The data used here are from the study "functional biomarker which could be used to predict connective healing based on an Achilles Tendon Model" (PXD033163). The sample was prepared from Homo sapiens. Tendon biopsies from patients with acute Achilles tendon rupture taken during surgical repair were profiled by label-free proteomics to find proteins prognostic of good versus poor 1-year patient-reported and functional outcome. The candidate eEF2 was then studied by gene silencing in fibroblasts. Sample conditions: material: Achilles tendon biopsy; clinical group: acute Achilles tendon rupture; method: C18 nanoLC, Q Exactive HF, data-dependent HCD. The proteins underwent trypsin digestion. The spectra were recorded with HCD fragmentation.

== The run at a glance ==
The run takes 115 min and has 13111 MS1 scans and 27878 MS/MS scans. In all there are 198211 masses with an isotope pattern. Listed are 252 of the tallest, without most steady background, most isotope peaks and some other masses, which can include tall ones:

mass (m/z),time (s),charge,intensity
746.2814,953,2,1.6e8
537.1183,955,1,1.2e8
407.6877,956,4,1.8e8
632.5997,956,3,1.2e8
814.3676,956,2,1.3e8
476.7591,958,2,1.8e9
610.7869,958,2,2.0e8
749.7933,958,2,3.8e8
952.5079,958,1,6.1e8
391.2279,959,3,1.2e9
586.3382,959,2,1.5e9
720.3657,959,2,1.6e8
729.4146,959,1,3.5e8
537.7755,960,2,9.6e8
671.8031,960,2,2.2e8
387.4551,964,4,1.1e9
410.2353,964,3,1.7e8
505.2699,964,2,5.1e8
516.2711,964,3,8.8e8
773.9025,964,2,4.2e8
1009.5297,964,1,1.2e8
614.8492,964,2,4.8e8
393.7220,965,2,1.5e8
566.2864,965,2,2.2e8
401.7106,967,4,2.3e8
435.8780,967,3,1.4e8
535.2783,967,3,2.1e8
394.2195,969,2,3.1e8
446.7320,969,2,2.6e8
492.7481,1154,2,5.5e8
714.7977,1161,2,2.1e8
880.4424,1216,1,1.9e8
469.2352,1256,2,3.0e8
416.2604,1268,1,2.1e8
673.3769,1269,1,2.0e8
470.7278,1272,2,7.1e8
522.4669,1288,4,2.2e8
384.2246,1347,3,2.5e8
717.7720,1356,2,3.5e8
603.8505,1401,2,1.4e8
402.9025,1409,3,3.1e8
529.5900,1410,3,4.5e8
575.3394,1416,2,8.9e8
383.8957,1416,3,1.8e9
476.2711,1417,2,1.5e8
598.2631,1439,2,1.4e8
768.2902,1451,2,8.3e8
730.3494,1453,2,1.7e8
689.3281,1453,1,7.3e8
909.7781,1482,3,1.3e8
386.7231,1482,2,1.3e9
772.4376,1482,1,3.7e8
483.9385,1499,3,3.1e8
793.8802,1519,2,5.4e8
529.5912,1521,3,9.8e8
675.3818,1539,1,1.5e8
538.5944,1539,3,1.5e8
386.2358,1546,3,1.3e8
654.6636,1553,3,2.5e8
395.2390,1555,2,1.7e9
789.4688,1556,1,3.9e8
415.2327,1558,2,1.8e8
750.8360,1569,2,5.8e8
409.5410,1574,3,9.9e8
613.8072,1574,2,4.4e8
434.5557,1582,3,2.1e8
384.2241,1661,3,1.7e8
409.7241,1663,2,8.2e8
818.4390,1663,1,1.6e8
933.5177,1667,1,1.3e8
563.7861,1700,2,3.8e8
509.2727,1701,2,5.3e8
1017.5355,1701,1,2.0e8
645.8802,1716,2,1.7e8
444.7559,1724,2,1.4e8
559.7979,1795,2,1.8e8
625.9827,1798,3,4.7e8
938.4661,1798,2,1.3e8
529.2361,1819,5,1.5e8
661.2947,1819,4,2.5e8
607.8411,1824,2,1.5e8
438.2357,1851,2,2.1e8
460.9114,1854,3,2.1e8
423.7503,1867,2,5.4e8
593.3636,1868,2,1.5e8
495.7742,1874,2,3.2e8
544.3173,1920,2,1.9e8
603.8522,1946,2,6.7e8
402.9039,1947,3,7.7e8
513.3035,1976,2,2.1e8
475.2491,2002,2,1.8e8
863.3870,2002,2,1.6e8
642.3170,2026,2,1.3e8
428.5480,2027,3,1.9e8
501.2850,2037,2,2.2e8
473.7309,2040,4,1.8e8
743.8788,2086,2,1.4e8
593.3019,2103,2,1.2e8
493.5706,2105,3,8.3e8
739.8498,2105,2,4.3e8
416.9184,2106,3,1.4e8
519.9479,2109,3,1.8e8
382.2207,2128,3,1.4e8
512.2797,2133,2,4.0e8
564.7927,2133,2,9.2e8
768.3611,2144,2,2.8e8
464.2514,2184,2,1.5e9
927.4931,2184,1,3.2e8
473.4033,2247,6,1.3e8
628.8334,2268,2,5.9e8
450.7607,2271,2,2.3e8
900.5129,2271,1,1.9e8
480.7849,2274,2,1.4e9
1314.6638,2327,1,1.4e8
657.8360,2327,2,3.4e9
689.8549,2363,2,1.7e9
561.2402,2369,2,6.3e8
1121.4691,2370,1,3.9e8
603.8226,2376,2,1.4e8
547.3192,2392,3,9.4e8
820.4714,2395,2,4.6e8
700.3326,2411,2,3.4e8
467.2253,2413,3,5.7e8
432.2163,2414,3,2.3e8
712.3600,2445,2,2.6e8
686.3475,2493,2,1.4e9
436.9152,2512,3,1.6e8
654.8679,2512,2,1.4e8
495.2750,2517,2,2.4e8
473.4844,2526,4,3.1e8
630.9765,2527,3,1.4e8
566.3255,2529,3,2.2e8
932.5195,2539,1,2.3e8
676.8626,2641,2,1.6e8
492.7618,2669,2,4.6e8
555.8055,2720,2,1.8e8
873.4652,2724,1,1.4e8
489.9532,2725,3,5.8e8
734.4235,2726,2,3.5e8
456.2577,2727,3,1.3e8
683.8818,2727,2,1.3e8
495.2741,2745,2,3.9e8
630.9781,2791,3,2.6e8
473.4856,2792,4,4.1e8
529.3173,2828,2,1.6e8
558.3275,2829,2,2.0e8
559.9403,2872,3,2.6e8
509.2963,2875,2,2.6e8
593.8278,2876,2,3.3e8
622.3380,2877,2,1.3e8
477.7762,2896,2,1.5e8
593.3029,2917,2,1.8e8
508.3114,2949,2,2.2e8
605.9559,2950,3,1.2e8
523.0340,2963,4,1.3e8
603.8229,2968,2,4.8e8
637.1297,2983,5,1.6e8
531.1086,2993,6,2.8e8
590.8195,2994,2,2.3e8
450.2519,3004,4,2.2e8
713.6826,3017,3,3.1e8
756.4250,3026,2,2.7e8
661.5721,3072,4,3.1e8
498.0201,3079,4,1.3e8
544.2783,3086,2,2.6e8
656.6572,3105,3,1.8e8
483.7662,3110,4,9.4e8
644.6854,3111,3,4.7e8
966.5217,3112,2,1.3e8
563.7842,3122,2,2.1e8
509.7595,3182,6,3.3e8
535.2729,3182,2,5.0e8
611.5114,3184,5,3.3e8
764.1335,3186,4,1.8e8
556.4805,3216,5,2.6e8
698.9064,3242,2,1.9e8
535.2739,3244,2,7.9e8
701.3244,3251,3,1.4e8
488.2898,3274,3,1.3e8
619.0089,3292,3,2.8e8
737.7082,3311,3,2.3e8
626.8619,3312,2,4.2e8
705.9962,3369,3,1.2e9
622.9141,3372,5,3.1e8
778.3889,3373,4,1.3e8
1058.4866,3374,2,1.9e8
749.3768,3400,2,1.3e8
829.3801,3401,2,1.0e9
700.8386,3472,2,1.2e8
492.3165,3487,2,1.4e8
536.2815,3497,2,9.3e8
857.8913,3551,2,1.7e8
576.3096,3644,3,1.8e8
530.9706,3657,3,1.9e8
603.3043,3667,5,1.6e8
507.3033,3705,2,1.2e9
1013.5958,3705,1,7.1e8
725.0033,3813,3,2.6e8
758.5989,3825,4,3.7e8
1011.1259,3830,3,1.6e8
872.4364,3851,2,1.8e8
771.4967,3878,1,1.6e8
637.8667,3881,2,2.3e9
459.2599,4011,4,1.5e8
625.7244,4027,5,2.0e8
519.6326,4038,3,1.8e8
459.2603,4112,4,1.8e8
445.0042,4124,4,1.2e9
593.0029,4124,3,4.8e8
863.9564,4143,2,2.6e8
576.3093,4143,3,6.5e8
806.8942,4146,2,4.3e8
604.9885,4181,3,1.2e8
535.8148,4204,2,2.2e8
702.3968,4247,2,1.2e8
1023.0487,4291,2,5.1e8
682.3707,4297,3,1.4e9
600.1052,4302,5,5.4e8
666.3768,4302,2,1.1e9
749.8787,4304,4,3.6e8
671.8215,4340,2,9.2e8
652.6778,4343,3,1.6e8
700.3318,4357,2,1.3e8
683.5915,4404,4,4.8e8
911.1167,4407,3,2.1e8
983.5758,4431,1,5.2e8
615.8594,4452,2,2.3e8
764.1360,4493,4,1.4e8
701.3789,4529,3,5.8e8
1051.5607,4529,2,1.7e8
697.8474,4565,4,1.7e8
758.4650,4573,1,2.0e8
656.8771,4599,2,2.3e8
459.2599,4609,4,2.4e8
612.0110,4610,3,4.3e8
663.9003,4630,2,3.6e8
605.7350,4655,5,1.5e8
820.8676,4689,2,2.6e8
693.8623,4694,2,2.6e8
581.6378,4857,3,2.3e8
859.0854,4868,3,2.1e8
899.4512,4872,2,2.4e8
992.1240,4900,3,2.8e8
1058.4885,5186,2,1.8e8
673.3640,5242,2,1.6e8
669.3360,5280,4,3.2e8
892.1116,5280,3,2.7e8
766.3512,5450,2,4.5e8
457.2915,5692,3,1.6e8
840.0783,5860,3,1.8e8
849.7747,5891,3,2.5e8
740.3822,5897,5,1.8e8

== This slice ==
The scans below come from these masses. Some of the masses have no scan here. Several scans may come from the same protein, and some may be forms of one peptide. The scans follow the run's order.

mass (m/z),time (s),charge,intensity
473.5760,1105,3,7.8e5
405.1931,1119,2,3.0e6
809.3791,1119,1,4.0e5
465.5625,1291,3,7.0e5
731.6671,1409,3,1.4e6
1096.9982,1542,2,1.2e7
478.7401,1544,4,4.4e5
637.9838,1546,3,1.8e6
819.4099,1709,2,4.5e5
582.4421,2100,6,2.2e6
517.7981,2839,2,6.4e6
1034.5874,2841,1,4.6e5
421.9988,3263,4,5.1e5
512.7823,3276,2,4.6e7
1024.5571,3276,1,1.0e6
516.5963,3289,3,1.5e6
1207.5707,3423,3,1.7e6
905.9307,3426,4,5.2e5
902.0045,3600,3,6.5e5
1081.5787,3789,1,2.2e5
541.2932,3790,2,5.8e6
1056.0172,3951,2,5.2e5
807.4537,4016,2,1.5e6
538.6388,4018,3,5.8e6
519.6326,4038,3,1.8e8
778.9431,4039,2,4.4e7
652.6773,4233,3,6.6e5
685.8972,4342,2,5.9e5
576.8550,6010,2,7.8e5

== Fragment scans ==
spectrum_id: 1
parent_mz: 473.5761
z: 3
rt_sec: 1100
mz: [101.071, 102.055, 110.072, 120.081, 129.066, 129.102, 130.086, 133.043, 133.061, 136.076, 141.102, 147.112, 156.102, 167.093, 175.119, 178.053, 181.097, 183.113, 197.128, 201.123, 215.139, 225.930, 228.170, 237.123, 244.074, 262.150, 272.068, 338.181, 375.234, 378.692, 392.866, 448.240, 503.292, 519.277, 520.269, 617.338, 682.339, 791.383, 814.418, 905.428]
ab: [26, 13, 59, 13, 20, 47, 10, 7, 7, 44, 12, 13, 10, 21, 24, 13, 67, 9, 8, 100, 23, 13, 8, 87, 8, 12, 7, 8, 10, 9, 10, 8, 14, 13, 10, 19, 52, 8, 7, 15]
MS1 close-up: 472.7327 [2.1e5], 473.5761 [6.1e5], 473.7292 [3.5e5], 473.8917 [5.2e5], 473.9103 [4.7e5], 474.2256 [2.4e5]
Fragment assignments:
y1	175.119
y2	262.150
y3	375.234
y4	503.292
y5	617.338
y8^2+	520.269
y9^3+	392.866
a1	102.055
a2	215.139
Imm-Q	101.071
Imm-H	110.072
Possible peptides:
1. ELHLDH(cam)NQISR: tentative
2. ELHLD(cam)HNQISR: doubtful
Positional isomers that this scan does not fully resolve.
Protein: Fibromodulin (FMOD, Q06828), if the peptide is right

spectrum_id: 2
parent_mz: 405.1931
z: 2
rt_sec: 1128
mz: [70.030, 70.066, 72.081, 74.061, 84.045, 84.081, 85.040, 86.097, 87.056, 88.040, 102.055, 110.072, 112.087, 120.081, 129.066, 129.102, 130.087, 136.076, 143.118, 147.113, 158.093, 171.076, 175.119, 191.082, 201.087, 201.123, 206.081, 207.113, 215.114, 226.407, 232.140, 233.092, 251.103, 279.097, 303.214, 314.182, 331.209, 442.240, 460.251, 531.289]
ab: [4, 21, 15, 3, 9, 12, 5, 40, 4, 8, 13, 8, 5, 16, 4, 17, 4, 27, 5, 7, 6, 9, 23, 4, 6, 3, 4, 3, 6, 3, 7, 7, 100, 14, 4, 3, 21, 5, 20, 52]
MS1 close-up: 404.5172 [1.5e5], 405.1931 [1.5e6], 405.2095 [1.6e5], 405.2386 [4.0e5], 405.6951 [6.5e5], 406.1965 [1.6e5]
Fragment assignments:
y1	175.119
y2	232.140
y3	331.209
y4	460.251
y5	531.289
b2	279.097
y1-NH3	158.093
y2-NH3	215.114
y3-NH3	314.182
y4-H2O	442.240
a1	88.040
a2	251.103
int(AE)	201.087
Imm-V	72.081
Imm-E-H2O	84.045
Imm-E	102.055
Imm-R-NH3	112.087
Imm-Y	136.076
Possible peptides:
1. DYAEVGR: confident
Protein: Haptoglobin (HP, P00738)

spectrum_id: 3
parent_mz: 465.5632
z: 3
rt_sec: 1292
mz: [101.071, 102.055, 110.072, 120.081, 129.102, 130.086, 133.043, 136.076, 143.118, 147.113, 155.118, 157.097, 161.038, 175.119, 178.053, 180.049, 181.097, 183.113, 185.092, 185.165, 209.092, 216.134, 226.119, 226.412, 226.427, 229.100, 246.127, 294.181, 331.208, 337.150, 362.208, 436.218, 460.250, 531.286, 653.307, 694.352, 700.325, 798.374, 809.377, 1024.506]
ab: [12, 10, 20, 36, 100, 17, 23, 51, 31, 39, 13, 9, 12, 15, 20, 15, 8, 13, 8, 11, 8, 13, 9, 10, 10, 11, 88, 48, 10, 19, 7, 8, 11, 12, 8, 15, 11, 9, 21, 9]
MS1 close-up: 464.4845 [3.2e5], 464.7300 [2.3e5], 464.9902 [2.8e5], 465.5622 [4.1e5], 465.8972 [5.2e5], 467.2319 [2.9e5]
Relative to scan 2, the neutral mass is about 585.30 Da heavier. Shared peaks include that scan's y1, y3, y4 and y5.
Fragment assignments:
y1	175.119
y3	331.208
y4	460.250
y5	531.286
y6	694.352
y7	809.377
y9	1024.506
a1	133.043
a2	246.127
Imm-E	102.055
Imm-Y	136.076
Possible peptides:
1. C(cam)LPSKDYAEVGR: confident
Protein: Haptoglobin (HP, P00738)

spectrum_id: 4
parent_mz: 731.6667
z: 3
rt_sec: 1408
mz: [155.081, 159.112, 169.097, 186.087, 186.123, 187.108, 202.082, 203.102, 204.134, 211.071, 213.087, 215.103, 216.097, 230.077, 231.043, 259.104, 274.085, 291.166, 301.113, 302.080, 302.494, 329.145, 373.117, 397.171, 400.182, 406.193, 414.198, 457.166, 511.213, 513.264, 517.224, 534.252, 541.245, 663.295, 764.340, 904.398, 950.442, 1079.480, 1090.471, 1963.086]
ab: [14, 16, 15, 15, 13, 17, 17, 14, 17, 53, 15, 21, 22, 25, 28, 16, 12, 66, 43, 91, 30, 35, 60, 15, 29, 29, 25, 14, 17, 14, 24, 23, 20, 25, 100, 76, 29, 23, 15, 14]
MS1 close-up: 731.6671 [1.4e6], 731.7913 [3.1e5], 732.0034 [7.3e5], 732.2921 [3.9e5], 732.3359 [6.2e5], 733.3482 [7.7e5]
Fragment assignments: no ion series assigned
Possible peptides: not identified

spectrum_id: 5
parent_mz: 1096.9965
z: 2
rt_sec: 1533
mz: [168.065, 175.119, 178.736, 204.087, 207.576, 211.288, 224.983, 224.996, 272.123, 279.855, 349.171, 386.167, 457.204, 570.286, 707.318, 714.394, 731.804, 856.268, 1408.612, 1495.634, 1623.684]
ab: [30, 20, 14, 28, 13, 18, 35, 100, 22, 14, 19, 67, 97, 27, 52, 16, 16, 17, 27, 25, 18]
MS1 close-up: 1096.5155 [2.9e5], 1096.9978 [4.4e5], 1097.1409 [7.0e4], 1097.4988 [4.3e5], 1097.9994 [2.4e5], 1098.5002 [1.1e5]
Fragment assignments:
y3	349.171
y6	707.318
y13	1408.612
y14	1495.634
b2	272.123
b3	386.167
b4	457.204
b5	570.286
Possible peptides:
1. (cam)-VDNALQSGNSQESVTEQDSK: doubtful
Protein: Immunoglobulin kappa light chain (P0DOX7) (or a close relative), if the peptide is right

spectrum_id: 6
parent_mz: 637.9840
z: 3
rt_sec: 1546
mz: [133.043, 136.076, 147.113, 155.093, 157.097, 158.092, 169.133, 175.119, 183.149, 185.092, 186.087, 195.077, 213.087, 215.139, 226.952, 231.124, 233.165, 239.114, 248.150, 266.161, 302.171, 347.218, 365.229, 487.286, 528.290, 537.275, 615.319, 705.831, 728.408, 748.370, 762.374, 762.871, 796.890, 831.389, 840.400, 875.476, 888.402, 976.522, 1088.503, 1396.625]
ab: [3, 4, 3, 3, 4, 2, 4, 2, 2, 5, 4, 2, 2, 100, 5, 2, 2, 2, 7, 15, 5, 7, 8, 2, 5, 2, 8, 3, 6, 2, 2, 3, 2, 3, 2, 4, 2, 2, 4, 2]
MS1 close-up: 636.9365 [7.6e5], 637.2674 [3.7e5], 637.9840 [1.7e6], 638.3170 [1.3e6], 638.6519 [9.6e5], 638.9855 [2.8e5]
Fragment assignments:
y2	215.139
y3	302.171
b2	266.161
b3	365.229
b4	528.290
b7	888.402
b12^2+	705.831
b13^2+	762.374
b2-H2O	248.150
b3-H2O	347.218
b14-H2O^2+	796.890
b15-H2O^2+	840.400
int(SP-CO)	157.097
int(QG-CO)	158.092
int(SP)	185.092
int(QG)	186.087
int(TH)	239.114
Imm-C(cam)	133.043
Imm-Y	136.076
b13^2+ M+1	762.871
Possible peptides:
1. HKVYAC(cam)EVTHQGLSSPV: confident
Protein: Immunoglobulin kappa light chain (P0DOX7) (or a close relative)

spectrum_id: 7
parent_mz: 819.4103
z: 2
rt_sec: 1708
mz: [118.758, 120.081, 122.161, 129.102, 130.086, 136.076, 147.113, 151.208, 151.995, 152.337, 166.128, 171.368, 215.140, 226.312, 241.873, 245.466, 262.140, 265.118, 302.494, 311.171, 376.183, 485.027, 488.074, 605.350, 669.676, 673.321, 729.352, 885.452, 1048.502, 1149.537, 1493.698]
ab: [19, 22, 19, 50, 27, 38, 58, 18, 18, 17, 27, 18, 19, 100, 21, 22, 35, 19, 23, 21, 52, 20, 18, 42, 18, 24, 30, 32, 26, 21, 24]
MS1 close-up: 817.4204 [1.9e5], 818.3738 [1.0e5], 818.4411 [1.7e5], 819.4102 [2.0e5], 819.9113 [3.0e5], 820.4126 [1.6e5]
Fragment assignments:
y1	147.113
y2	262.140
y3	376.183
b6	729.352
b8	885.452
b9	1048.502
y1-H2O	129.102
y1-NH3	130.086
Imm-Y	136.076
Possible peptides:
1. (cam)-LRTEGDGVYTLNDK: tentative
2. LRTE(cam)GDGVYTLNDK: doubtful
3. LRTEGD(cam)GVYTLNDK: doubtful
Positional isomers that this scan does not fully resolve.
Protein: Haptoglobin (HP, P00738) (or a close relative), if the peptide is right

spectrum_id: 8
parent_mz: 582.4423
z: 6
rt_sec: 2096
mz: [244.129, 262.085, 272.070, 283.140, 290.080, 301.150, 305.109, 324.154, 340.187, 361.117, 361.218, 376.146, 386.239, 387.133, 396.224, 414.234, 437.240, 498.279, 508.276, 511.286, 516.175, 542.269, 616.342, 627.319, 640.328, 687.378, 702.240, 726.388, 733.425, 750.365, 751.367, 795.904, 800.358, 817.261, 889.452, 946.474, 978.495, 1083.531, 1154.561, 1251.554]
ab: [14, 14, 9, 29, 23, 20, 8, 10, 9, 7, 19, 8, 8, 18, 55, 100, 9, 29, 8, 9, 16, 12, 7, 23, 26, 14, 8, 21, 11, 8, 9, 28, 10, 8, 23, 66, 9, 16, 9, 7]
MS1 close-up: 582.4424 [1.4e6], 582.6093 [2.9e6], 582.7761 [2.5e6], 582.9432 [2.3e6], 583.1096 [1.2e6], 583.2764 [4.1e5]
Fragment assignments: no ion series assigned
Possible peptides: no reliable match

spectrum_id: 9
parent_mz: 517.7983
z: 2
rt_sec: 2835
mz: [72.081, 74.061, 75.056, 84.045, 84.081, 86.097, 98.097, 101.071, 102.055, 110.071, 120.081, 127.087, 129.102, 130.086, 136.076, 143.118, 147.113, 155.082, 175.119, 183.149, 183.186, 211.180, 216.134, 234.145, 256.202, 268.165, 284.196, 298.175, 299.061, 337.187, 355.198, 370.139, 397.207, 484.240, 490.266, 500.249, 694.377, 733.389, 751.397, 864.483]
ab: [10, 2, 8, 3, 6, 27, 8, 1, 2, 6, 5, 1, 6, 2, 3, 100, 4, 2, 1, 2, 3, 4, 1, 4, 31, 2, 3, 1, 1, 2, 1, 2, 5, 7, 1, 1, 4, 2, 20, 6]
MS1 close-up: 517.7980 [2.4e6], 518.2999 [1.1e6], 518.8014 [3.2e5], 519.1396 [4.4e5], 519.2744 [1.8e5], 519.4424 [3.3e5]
Fragment assignments:
y1	147.113
y2	234.145
y3	397.207
y4	484.240
y6	694.377
y7	751.397
y8	864.483
b2	284.196
y1-H2O	129.102
y1-NH3	130.086
y2-H2O	216.134
y7-H2O	733.389
a1	143.118
a2	256.202
int(GP-CO)	127.087
int(GP)	155.082
int(LGP)	268.165
int(PLS)	298.175
int(GPLS)	355.198
Imm-K-NH3	84.081
Imm-L/I	86.097
Imm-Y	136.076
Possible peptides:
1. (cam)-ILGPLSYSK: fairly confident
Protein: Lumican (LUM, P51884)

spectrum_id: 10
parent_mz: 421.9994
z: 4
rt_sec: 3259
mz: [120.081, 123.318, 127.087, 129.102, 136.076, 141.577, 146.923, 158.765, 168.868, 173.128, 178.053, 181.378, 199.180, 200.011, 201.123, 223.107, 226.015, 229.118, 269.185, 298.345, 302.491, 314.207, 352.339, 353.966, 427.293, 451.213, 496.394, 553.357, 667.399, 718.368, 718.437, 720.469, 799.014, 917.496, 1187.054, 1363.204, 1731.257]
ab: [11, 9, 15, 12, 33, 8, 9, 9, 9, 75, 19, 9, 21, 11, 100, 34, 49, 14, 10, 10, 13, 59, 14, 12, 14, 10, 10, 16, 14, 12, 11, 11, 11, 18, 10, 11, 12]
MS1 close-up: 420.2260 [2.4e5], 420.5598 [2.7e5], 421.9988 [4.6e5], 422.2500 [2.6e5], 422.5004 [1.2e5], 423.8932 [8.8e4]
Fragment assignments:
y4	553.357
y5	667.399
y7	917.496
b2	201.123
b3	314.207
b4	427.293
y1-H2O	129.102
a2	173.128
int(LD)	229.118
Imm-Y	136.076
Possible peptides:
1. SLILLDLSYNHLRK: fairly confident
Protein: Fibromodulin (FMOD, Q06828)

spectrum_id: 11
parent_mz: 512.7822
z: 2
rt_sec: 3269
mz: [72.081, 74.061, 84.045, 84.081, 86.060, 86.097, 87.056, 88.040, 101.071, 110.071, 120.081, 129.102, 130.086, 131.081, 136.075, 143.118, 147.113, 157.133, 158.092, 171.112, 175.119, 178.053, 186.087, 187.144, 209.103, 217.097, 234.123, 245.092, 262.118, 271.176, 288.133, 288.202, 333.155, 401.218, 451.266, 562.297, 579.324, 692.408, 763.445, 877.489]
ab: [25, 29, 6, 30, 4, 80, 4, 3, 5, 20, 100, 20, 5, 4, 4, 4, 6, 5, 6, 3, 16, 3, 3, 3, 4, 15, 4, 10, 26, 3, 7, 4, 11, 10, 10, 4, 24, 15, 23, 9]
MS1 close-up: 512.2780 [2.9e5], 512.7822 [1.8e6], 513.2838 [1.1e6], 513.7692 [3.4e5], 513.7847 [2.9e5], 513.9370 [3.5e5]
Fragment assignments:
y1	175.119
y2	288.202
y3	451.266
y4	579.324
y5	692.408
y6	763.445
y7	877.489
b2	262.118
b3	333.155
y1-NH3	158.092
y2-NH3	271.176
y4-NH3	562.297
b2-NH3	245.092
a2	234.123
int(NA)	186.087
Imm-Q-NH3	84.045
Imm-L/I	86.097
Imm-N	87.056
Imm-Q	101.071
Imm-F	120.081
Imm-Y	136.075
Possible peptides:
1. FNALQYLR: confident
Protein: Lumican (LUM, P51884)

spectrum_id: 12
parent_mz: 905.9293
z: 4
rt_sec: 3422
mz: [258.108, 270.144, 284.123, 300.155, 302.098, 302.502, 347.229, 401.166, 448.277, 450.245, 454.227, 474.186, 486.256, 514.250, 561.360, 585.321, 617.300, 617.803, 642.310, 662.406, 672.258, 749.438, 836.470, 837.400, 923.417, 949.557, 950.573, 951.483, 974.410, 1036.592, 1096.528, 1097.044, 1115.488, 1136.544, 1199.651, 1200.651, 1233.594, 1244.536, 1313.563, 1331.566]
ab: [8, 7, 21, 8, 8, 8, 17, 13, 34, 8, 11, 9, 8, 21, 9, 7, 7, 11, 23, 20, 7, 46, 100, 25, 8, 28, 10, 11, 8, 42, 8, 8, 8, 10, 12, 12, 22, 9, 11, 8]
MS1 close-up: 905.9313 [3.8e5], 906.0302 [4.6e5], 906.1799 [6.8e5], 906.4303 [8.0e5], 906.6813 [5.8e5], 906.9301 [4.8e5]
Fragment assignments:
y3	347.229
y4	448.277
y5	561.360
y6	662.406
y7	749.438
y8	836.470
y9	949.557
y10	1036.592
y11	1199.651
b4	401.166
b5	514.250
b6	642.310
b11	1115.488
b12	1244.536
b13	1331.566
b13-H2O	1313.563
a5	486.256
int(QE)	258.108
int(N(deam)AL)	300.155
int(DN(deam)A)	302.098
int(TEQD)	474.186
y11 M+1	1200.651
Possible peptides:
1. VDN(deam)ALQSGNSQESVTEQDSKDSTYSLSSTLTLSK: fairly confident
Protein: Immunoglobulin kappa light chain (P0DOX7) (or a close relative)

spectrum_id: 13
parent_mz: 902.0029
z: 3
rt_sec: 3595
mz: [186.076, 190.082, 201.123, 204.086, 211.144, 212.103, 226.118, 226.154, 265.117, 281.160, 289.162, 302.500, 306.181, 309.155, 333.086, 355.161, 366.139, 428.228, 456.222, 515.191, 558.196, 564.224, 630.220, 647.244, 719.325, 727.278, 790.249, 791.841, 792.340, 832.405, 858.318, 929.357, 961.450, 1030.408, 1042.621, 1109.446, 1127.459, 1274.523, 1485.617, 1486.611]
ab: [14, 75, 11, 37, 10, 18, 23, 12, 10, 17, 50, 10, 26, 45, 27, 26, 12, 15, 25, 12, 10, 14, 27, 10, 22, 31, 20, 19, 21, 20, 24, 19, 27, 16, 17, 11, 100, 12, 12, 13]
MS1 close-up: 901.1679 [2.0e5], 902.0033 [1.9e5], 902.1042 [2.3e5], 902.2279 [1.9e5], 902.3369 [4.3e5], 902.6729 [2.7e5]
Fragment assignments:
y2	289.162
y4	564.224
y5	727.278
y6	858.318
y7	929.357
y8	1030.408
y9	1127.459
y10	1274.523
y12	1485.617
y13^2+	791.841
b2	333.086
b4	558.196
y9-H2O	1109.446
int(PPN)	309.155
int(PQE)	355.161
int(PPNF)	456.222
int(C(cam)PQE)	515.191
int(PQEC(cam)D)	630.220
int(PQEC(cam)DC(cam))	790.249
y13^2+ M+1	792.340
y12 M+1	1486.611
Possible peptides:
1. (cam)-DC(cam)PQEC(cam)DC(cam)PPNFPTAMYC(cam)DNR: leaning
Protein: Fibromodulin (FMOD, Q06828), if the peptide is right

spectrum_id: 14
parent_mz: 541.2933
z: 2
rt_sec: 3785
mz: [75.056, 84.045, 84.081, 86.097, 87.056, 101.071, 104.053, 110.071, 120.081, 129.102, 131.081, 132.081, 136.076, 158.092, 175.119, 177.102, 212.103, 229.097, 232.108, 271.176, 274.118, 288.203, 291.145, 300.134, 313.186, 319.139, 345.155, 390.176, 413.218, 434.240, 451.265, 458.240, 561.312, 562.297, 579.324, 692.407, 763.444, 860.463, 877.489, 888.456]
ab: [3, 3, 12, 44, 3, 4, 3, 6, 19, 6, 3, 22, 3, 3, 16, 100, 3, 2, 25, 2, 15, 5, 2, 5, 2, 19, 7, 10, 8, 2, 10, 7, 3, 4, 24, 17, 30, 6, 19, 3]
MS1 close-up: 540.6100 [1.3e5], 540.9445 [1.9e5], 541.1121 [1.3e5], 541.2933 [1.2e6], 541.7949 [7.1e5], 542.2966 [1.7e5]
Relative to scan 11, the neutral mass is about 57.02 Da heavier. The peaks in common include scan 11's y1, y2, y3, y4, y5, y6 and y7. Moved by the same mass: scan 11's b2 to 319.139, b3 to 390.176.
Fragment assignments:
y1	175.119
y2	288.203
y3	451.265
y4	579.324
y5	692.407
y6	763.444
y7	877.489
b2	319.139
b3	390.176
y1-NH3	158.092
y2-NH3	271.176
y3-NH3	434.240
y4-H2O	561.312
y4-NH3	562.297
y7-NH3	860.463
a1	177.102
a2	291.145
int(ALQ)	313.186
Imm-Q-NH3	84.045
Imm-L/I	86.097
Imm-N	87.056
Imm-Q	101.071
Imm-F	120.081
Imm-Y	136.076
Possible peptides:
1. (cam)-FNALQYLR: fairly confident
Protein: Lumican (LUM, P51884)

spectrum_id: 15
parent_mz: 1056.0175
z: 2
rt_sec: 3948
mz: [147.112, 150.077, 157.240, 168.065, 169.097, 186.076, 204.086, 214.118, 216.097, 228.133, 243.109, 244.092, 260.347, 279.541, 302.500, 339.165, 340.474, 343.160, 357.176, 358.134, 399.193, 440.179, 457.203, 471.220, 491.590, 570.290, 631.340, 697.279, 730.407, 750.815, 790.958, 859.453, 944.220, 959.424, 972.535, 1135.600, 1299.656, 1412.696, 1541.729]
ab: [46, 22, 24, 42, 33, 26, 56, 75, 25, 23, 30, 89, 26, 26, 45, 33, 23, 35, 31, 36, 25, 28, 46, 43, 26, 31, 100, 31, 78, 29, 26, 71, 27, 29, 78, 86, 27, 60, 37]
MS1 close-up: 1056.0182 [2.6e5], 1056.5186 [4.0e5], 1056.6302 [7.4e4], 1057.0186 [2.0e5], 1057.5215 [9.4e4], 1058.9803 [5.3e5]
Fragment assignments:
y1	147.112
y5	631.340
y6	730.407
y7	859.453
y8	972.535
y9	1135.600
y11	1412.696
b2	214.118
b3	343.160
b4	457.203
b5	570.290
b4-NH3	440.179
int(NE-CO)	216.097
int(NL)	228.133
int(NQ)	243.109
int(NE)	244.092
int(ENL-H2O)	339.165
int(ENL)	357.176
int(NEN)	358.134
int(NENL)	471.220
Possible peptides:
1. VNENLENYYLEVNQLEK: confident
Protein: Lumican (LUM, P51884)

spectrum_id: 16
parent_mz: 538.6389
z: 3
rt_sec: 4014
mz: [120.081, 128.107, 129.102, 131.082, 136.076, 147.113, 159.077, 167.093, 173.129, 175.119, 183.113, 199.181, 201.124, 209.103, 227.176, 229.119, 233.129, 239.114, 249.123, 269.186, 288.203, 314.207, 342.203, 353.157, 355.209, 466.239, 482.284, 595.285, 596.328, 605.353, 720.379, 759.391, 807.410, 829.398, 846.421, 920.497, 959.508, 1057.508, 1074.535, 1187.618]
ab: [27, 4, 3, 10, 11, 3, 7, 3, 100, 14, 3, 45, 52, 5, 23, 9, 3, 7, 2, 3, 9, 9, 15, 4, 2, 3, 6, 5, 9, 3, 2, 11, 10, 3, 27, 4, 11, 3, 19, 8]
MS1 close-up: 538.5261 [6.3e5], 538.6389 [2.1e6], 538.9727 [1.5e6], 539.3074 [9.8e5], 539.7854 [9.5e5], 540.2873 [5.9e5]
Relative to scan 10, the neutral mass is about 71.07 Da lighter. Shared peaks include that scan's b2 and b3. Moved by the same mass: that scan's y4 to 482.284 (y3 here), y5 to 596.328 (y4 here), y7 to 846.421 (y6 here).
Fragment assignments:
y1	175.119
y2	288.203
y3	482.284
y4	596.328
y5	759.391
y6	846.421
y7	959.508
y8	1074.535
y9	1187.618
b2	201.124
b3	314.207
y6-NH3	829.398
y8-NH3	1057.508
b2-H2O	183.113
a2	173.129
int(LI-CO)	199.181
int(LI)	227.176
int(LD)	229.119
int(LLD)	342.203
Imm-Y	136.076
Possible peptides:
1. SLILLDLSYNH(cam)LR: fairly confident
Protein: Fibromodulin (FMOD, Q06828)

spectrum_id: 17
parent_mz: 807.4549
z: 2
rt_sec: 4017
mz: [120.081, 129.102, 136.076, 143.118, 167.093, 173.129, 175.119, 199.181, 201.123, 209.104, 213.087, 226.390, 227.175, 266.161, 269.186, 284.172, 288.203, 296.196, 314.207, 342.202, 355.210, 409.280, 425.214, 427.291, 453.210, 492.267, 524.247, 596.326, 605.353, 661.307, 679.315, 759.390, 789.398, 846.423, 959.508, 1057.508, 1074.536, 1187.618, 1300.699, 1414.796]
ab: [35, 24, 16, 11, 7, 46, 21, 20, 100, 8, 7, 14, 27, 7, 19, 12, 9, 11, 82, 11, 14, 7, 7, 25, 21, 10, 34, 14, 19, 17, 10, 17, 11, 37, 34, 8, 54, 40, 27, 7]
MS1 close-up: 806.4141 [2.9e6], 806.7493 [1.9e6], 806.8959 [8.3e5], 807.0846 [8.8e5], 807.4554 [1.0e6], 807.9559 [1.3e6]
Same neutral mass as scan 16, in a different charge state and at about the same time. Recurring here: that scan's y1, y2, y4, y5, y6, y7, y8 and y9.
Fragment assignments:
y1	175.119
y2	288.203
y4	596.326
y5	759.390
y6	846.423
y7	959.508
y8	1074.536
y9	1187.618
y10	1300.699
b2	201.123
b3	314.207
b4	427.291
y8-NH3	1057.508
b3-H2O	296.196
b4-H2O	409.280
a2	173.129
int(LI-CO)	199.181
int(LI)	227.175
int(LLD)	342.202
Imm-Y	136.076
Possible peptides:
1. SLILLDLSYNH(cam)LR: leaning
Protein: Fibromodulin (FMOD, Q06828), if the peptide is right

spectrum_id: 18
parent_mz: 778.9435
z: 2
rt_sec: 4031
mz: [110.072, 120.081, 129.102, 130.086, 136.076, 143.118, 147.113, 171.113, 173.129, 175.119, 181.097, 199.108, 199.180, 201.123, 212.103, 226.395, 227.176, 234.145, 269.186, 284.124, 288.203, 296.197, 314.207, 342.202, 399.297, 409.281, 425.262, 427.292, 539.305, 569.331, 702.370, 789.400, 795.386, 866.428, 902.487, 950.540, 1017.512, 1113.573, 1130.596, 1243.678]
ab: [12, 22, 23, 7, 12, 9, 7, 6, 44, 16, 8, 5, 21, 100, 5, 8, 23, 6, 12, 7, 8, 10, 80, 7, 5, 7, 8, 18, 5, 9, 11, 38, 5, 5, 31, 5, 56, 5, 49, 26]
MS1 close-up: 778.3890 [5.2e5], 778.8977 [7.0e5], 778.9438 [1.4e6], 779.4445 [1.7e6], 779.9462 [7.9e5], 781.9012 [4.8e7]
Relative to scan 16, this peptide measures about 57.02 Da lighter. The peaks in common include that scan's b2, b3, y1 and y2. Moved by the same mass: scan 16's y3 to 425.262, y4 to 539.305, y5 to 702.370, y6 to 789.400, y7 to 902.487.
Fragment assignments:
y1	175.119
y2	288.203
y3	425.262
y4	539.305
y5	702.370
y6	789.400
y7	902.487
y8	1017.512
y9	1130.596
y10	1243.678
b2	201.123
b3	314.207
b4	427.292
y9-NH3	1113.573
b3-H2O	296.197
b4-H2O	409.281
a2	173.129
a4	399.297
int(LI-CO)	199.180
int(LI)	227.176
int(LLD)	342.202
Imm-H	110.072
Imm-Y	136.076
Possible peptides:
1. SLILLDLSYNHLR: confident
Protein: Fibromodulin (FMOD, Q06828)

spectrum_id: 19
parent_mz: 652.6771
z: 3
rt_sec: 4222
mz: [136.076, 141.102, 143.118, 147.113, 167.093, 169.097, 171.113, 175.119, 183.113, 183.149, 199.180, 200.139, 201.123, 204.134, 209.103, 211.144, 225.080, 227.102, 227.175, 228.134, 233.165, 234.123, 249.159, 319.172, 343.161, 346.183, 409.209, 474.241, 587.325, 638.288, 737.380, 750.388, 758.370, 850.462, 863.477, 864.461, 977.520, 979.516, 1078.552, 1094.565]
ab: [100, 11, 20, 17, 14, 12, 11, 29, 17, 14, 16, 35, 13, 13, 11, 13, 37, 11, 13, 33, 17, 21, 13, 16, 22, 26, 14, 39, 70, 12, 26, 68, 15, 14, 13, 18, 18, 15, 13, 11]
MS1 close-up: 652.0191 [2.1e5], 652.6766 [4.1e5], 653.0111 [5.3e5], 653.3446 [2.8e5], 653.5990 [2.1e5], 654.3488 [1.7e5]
Fragment assignments:
y1	175.119
y3	346.183
y4	474.241
y5	587.325
y6	750.388
y7	863.477
y8	977.520
b2	211.144
b7	737.380
b8	850.462
b9	979.516
a2	183.149
int(NL-CO)	200.139
int(NL)	228.134
Imm-Y	136.076
Possible peptides:
1. IPPVNTN(deam)LENLYLQGNR: tentative
2. IPPVN(deam)TNLENLYLQGNR: tentative
Positional isomers that this scan does not fully resolve.
Protein: Fibromodulin (FMOD, Q06828)

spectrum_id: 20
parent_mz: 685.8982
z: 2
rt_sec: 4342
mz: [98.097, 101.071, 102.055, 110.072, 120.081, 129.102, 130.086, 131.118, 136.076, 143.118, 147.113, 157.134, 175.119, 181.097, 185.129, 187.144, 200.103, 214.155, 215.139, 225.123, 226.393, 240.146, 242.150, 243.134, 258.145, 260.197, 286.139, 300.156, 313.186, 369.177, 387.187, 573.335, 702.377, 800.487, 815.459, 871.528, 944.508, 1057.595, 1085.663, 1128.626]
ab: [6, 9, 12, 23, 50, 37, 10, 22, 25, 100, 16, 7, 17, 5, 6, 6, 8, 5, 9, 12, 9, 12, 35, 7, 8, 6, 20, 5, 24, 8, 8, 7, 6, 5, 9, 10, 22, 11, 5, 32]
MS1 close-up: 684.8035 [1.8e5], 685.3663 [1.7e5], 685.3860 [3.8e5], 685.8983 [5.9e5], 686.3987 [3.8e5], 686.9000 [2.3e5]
Fragment assignments:
y1	147.113
y2	260.197
y7	800.487
y8	871.528
y10	1085.663
b2	286.139
b3	387.187
y1-H2O	129.102
y1-NH3	130.086
b3-H2O	369.177
a1	143.118
a2	258.145
int(EVA)	300.156
int(LAQ)	313.186
Imm-Q	101.071
Imm-E	102.055
Possible peptides:
1. (cam)-LDTLAQEVALLK: tentative
2. LD(cam)TLAQEVALLK: doubtful
Positional isomers that this scan does not fully resolve.
Protein: Tetranectin (CLEC3B, P05452), if the peptide is right

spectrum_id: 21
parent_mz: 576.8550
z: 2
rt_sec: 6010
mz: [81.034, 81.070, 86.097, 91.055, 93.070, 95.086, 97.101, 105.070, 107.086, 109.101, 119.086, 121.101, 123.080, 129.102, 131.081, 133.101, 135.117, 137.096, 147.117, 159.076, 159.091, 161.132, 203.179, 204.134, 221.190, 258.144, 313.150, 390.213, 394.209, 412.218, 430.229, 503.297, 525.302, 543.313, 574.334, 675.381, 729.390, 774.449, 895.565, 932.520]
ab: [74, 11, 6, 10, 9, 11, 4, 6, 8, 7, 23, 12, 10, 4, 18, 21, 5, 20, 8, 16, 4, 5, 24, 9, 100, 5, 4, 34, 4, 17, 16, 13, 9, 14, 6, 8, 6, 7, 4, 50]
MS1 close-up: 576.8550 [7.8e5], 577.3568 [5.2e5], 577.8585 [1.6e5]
Fragment assignments:
y8	895.565
b3	258.144
b5	430.229
b6	543.313
b5-H2O	412.218
b6-H2O	525.302
a2	129.102
Imm-L/I	86.097
Possible peptides:
1. VGTTALPPRLK: fairly confident
Protein: Isoform 11 of Pro-neuregulin-1, membrane-bound isoform (NRG1, Q02297-11)

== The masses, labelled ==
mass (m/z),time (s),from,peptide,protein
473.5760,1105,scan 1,ELHLDH(cam)NQISR (uncertain),"FMOD, if the peptide is right"
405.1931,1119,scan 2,DYAEVGR,HP
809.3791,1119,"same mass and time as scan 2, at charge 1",DYAEVGR,HP
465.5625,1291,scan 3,C(cam)LPSKDYAEVGR,HP
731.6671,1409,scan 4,unknown,-
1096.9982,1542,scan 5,(cam)-VDNALQSGNSQESVTEQDSK (only a guess),"Immunoglobulin kappa light chain (P0DOX7) (or a close relative), if the peptide is right"
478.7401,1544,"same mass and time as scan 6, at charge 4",HKVYAC(cam)EVTHQGLSSPV,Immunoglobulin kappa light chain (P0DOX7) (or a close relative)
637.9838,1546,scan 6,HKVYAC(cam)EVTHQGLSSPV,Immunoglobulin kappa light chain (P0DOX7) (or a close relative)
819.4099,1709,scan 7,(cam)-LRTEGDGVYTLNDK (only a guess),"HP (or a close relative), if the peptide is right"
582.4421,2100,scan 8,unknown,-
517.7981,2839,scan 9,(cam)-ILGPLSYSK,LUM
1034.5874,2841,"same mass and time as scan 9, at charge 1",(cam)-ILGPLSYSK,LUM
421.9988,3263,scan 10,SLILLDLSYNHLRK,FMOD
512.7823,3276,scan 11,FNALQYLR,LUM
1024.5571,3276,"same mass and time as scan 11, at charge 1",FNALQYLR,LUM
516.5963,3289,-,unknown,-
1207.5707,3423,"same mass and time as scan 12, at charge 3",VDN(deam)ALQSGNSQESVTEQDSKDSTYSLSSTLTLSK,Immunoglobulin kappa light chain (P0DOX7) (or a close relative)
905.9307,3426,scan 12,VDN(deam)ALQSGNSQESVTEQDSKDSTYSLSSTLTLSK,Immunoglobulin kappa light chain (P0DOX7) (or a close relative)
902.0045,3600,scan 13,(cam)-DC(cam)PQEC(cam)DC(cam)PPNFPTAMYC(cam)DNR (uncertain),"FMOD, if the peptide is right"
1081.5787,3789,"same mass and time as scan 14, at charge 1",(cam)-FNALQYLR,LUM
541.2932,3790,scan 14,(cam)-FNALQYLR,LUM
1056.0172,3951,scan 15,VNENLENYYLEVNQLEK,LUM
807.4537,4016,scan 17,SLILLDLSYNH(cam)LR (uncertain),"FMOD, if the peptide is right"
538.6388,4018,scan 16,SLILLDLSYNH(cam)LR,FMOD
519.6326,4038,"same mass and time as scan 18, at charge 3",SLILLDLSYNHLR,FMOD
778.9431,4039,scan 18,SLILLDLSYNHLR,FMOD
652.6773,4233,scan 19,IPPVNTN(deam)LENLYLQGNR (site uncertain),FMOD
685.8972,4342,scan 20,(cam)-LDTLAQEVALLK (uncertain),"CLEC3B, if the peptide is right"
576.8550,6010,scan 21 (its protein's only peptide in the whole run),VGTTALPPRLK,NRG1 (rests on one peptide)

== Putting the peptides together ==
- Scans 2 and 3: 2 peptides of Haptoglobin (HP, P00738). These scans cover residues 266-277 of its 406 residues. Scan 7 may belong here too.
- Scans 6 and 12: 2 peptides of Immunoglobulin kappa light chain (P0DOX7). These scans cover residues 150-183 and 189-205 of its 214 residues. Each could also come from a close relative. Scan 5 may belong here too.
- Scans 9, 11, 14 and 15: 3 peptides of Lumican (LUM, P51884). These scans cover residues 228-235, 272-288 and 297-305 of its 338 residues.
- Scans 10, 16, 18 and 19: 3 peptides of Fibromodulin (FMOD, Q06828). These scans cover residues 224-237 and 308-324 of its 376 residues. Scans 1, 13 and 17 may belong here too.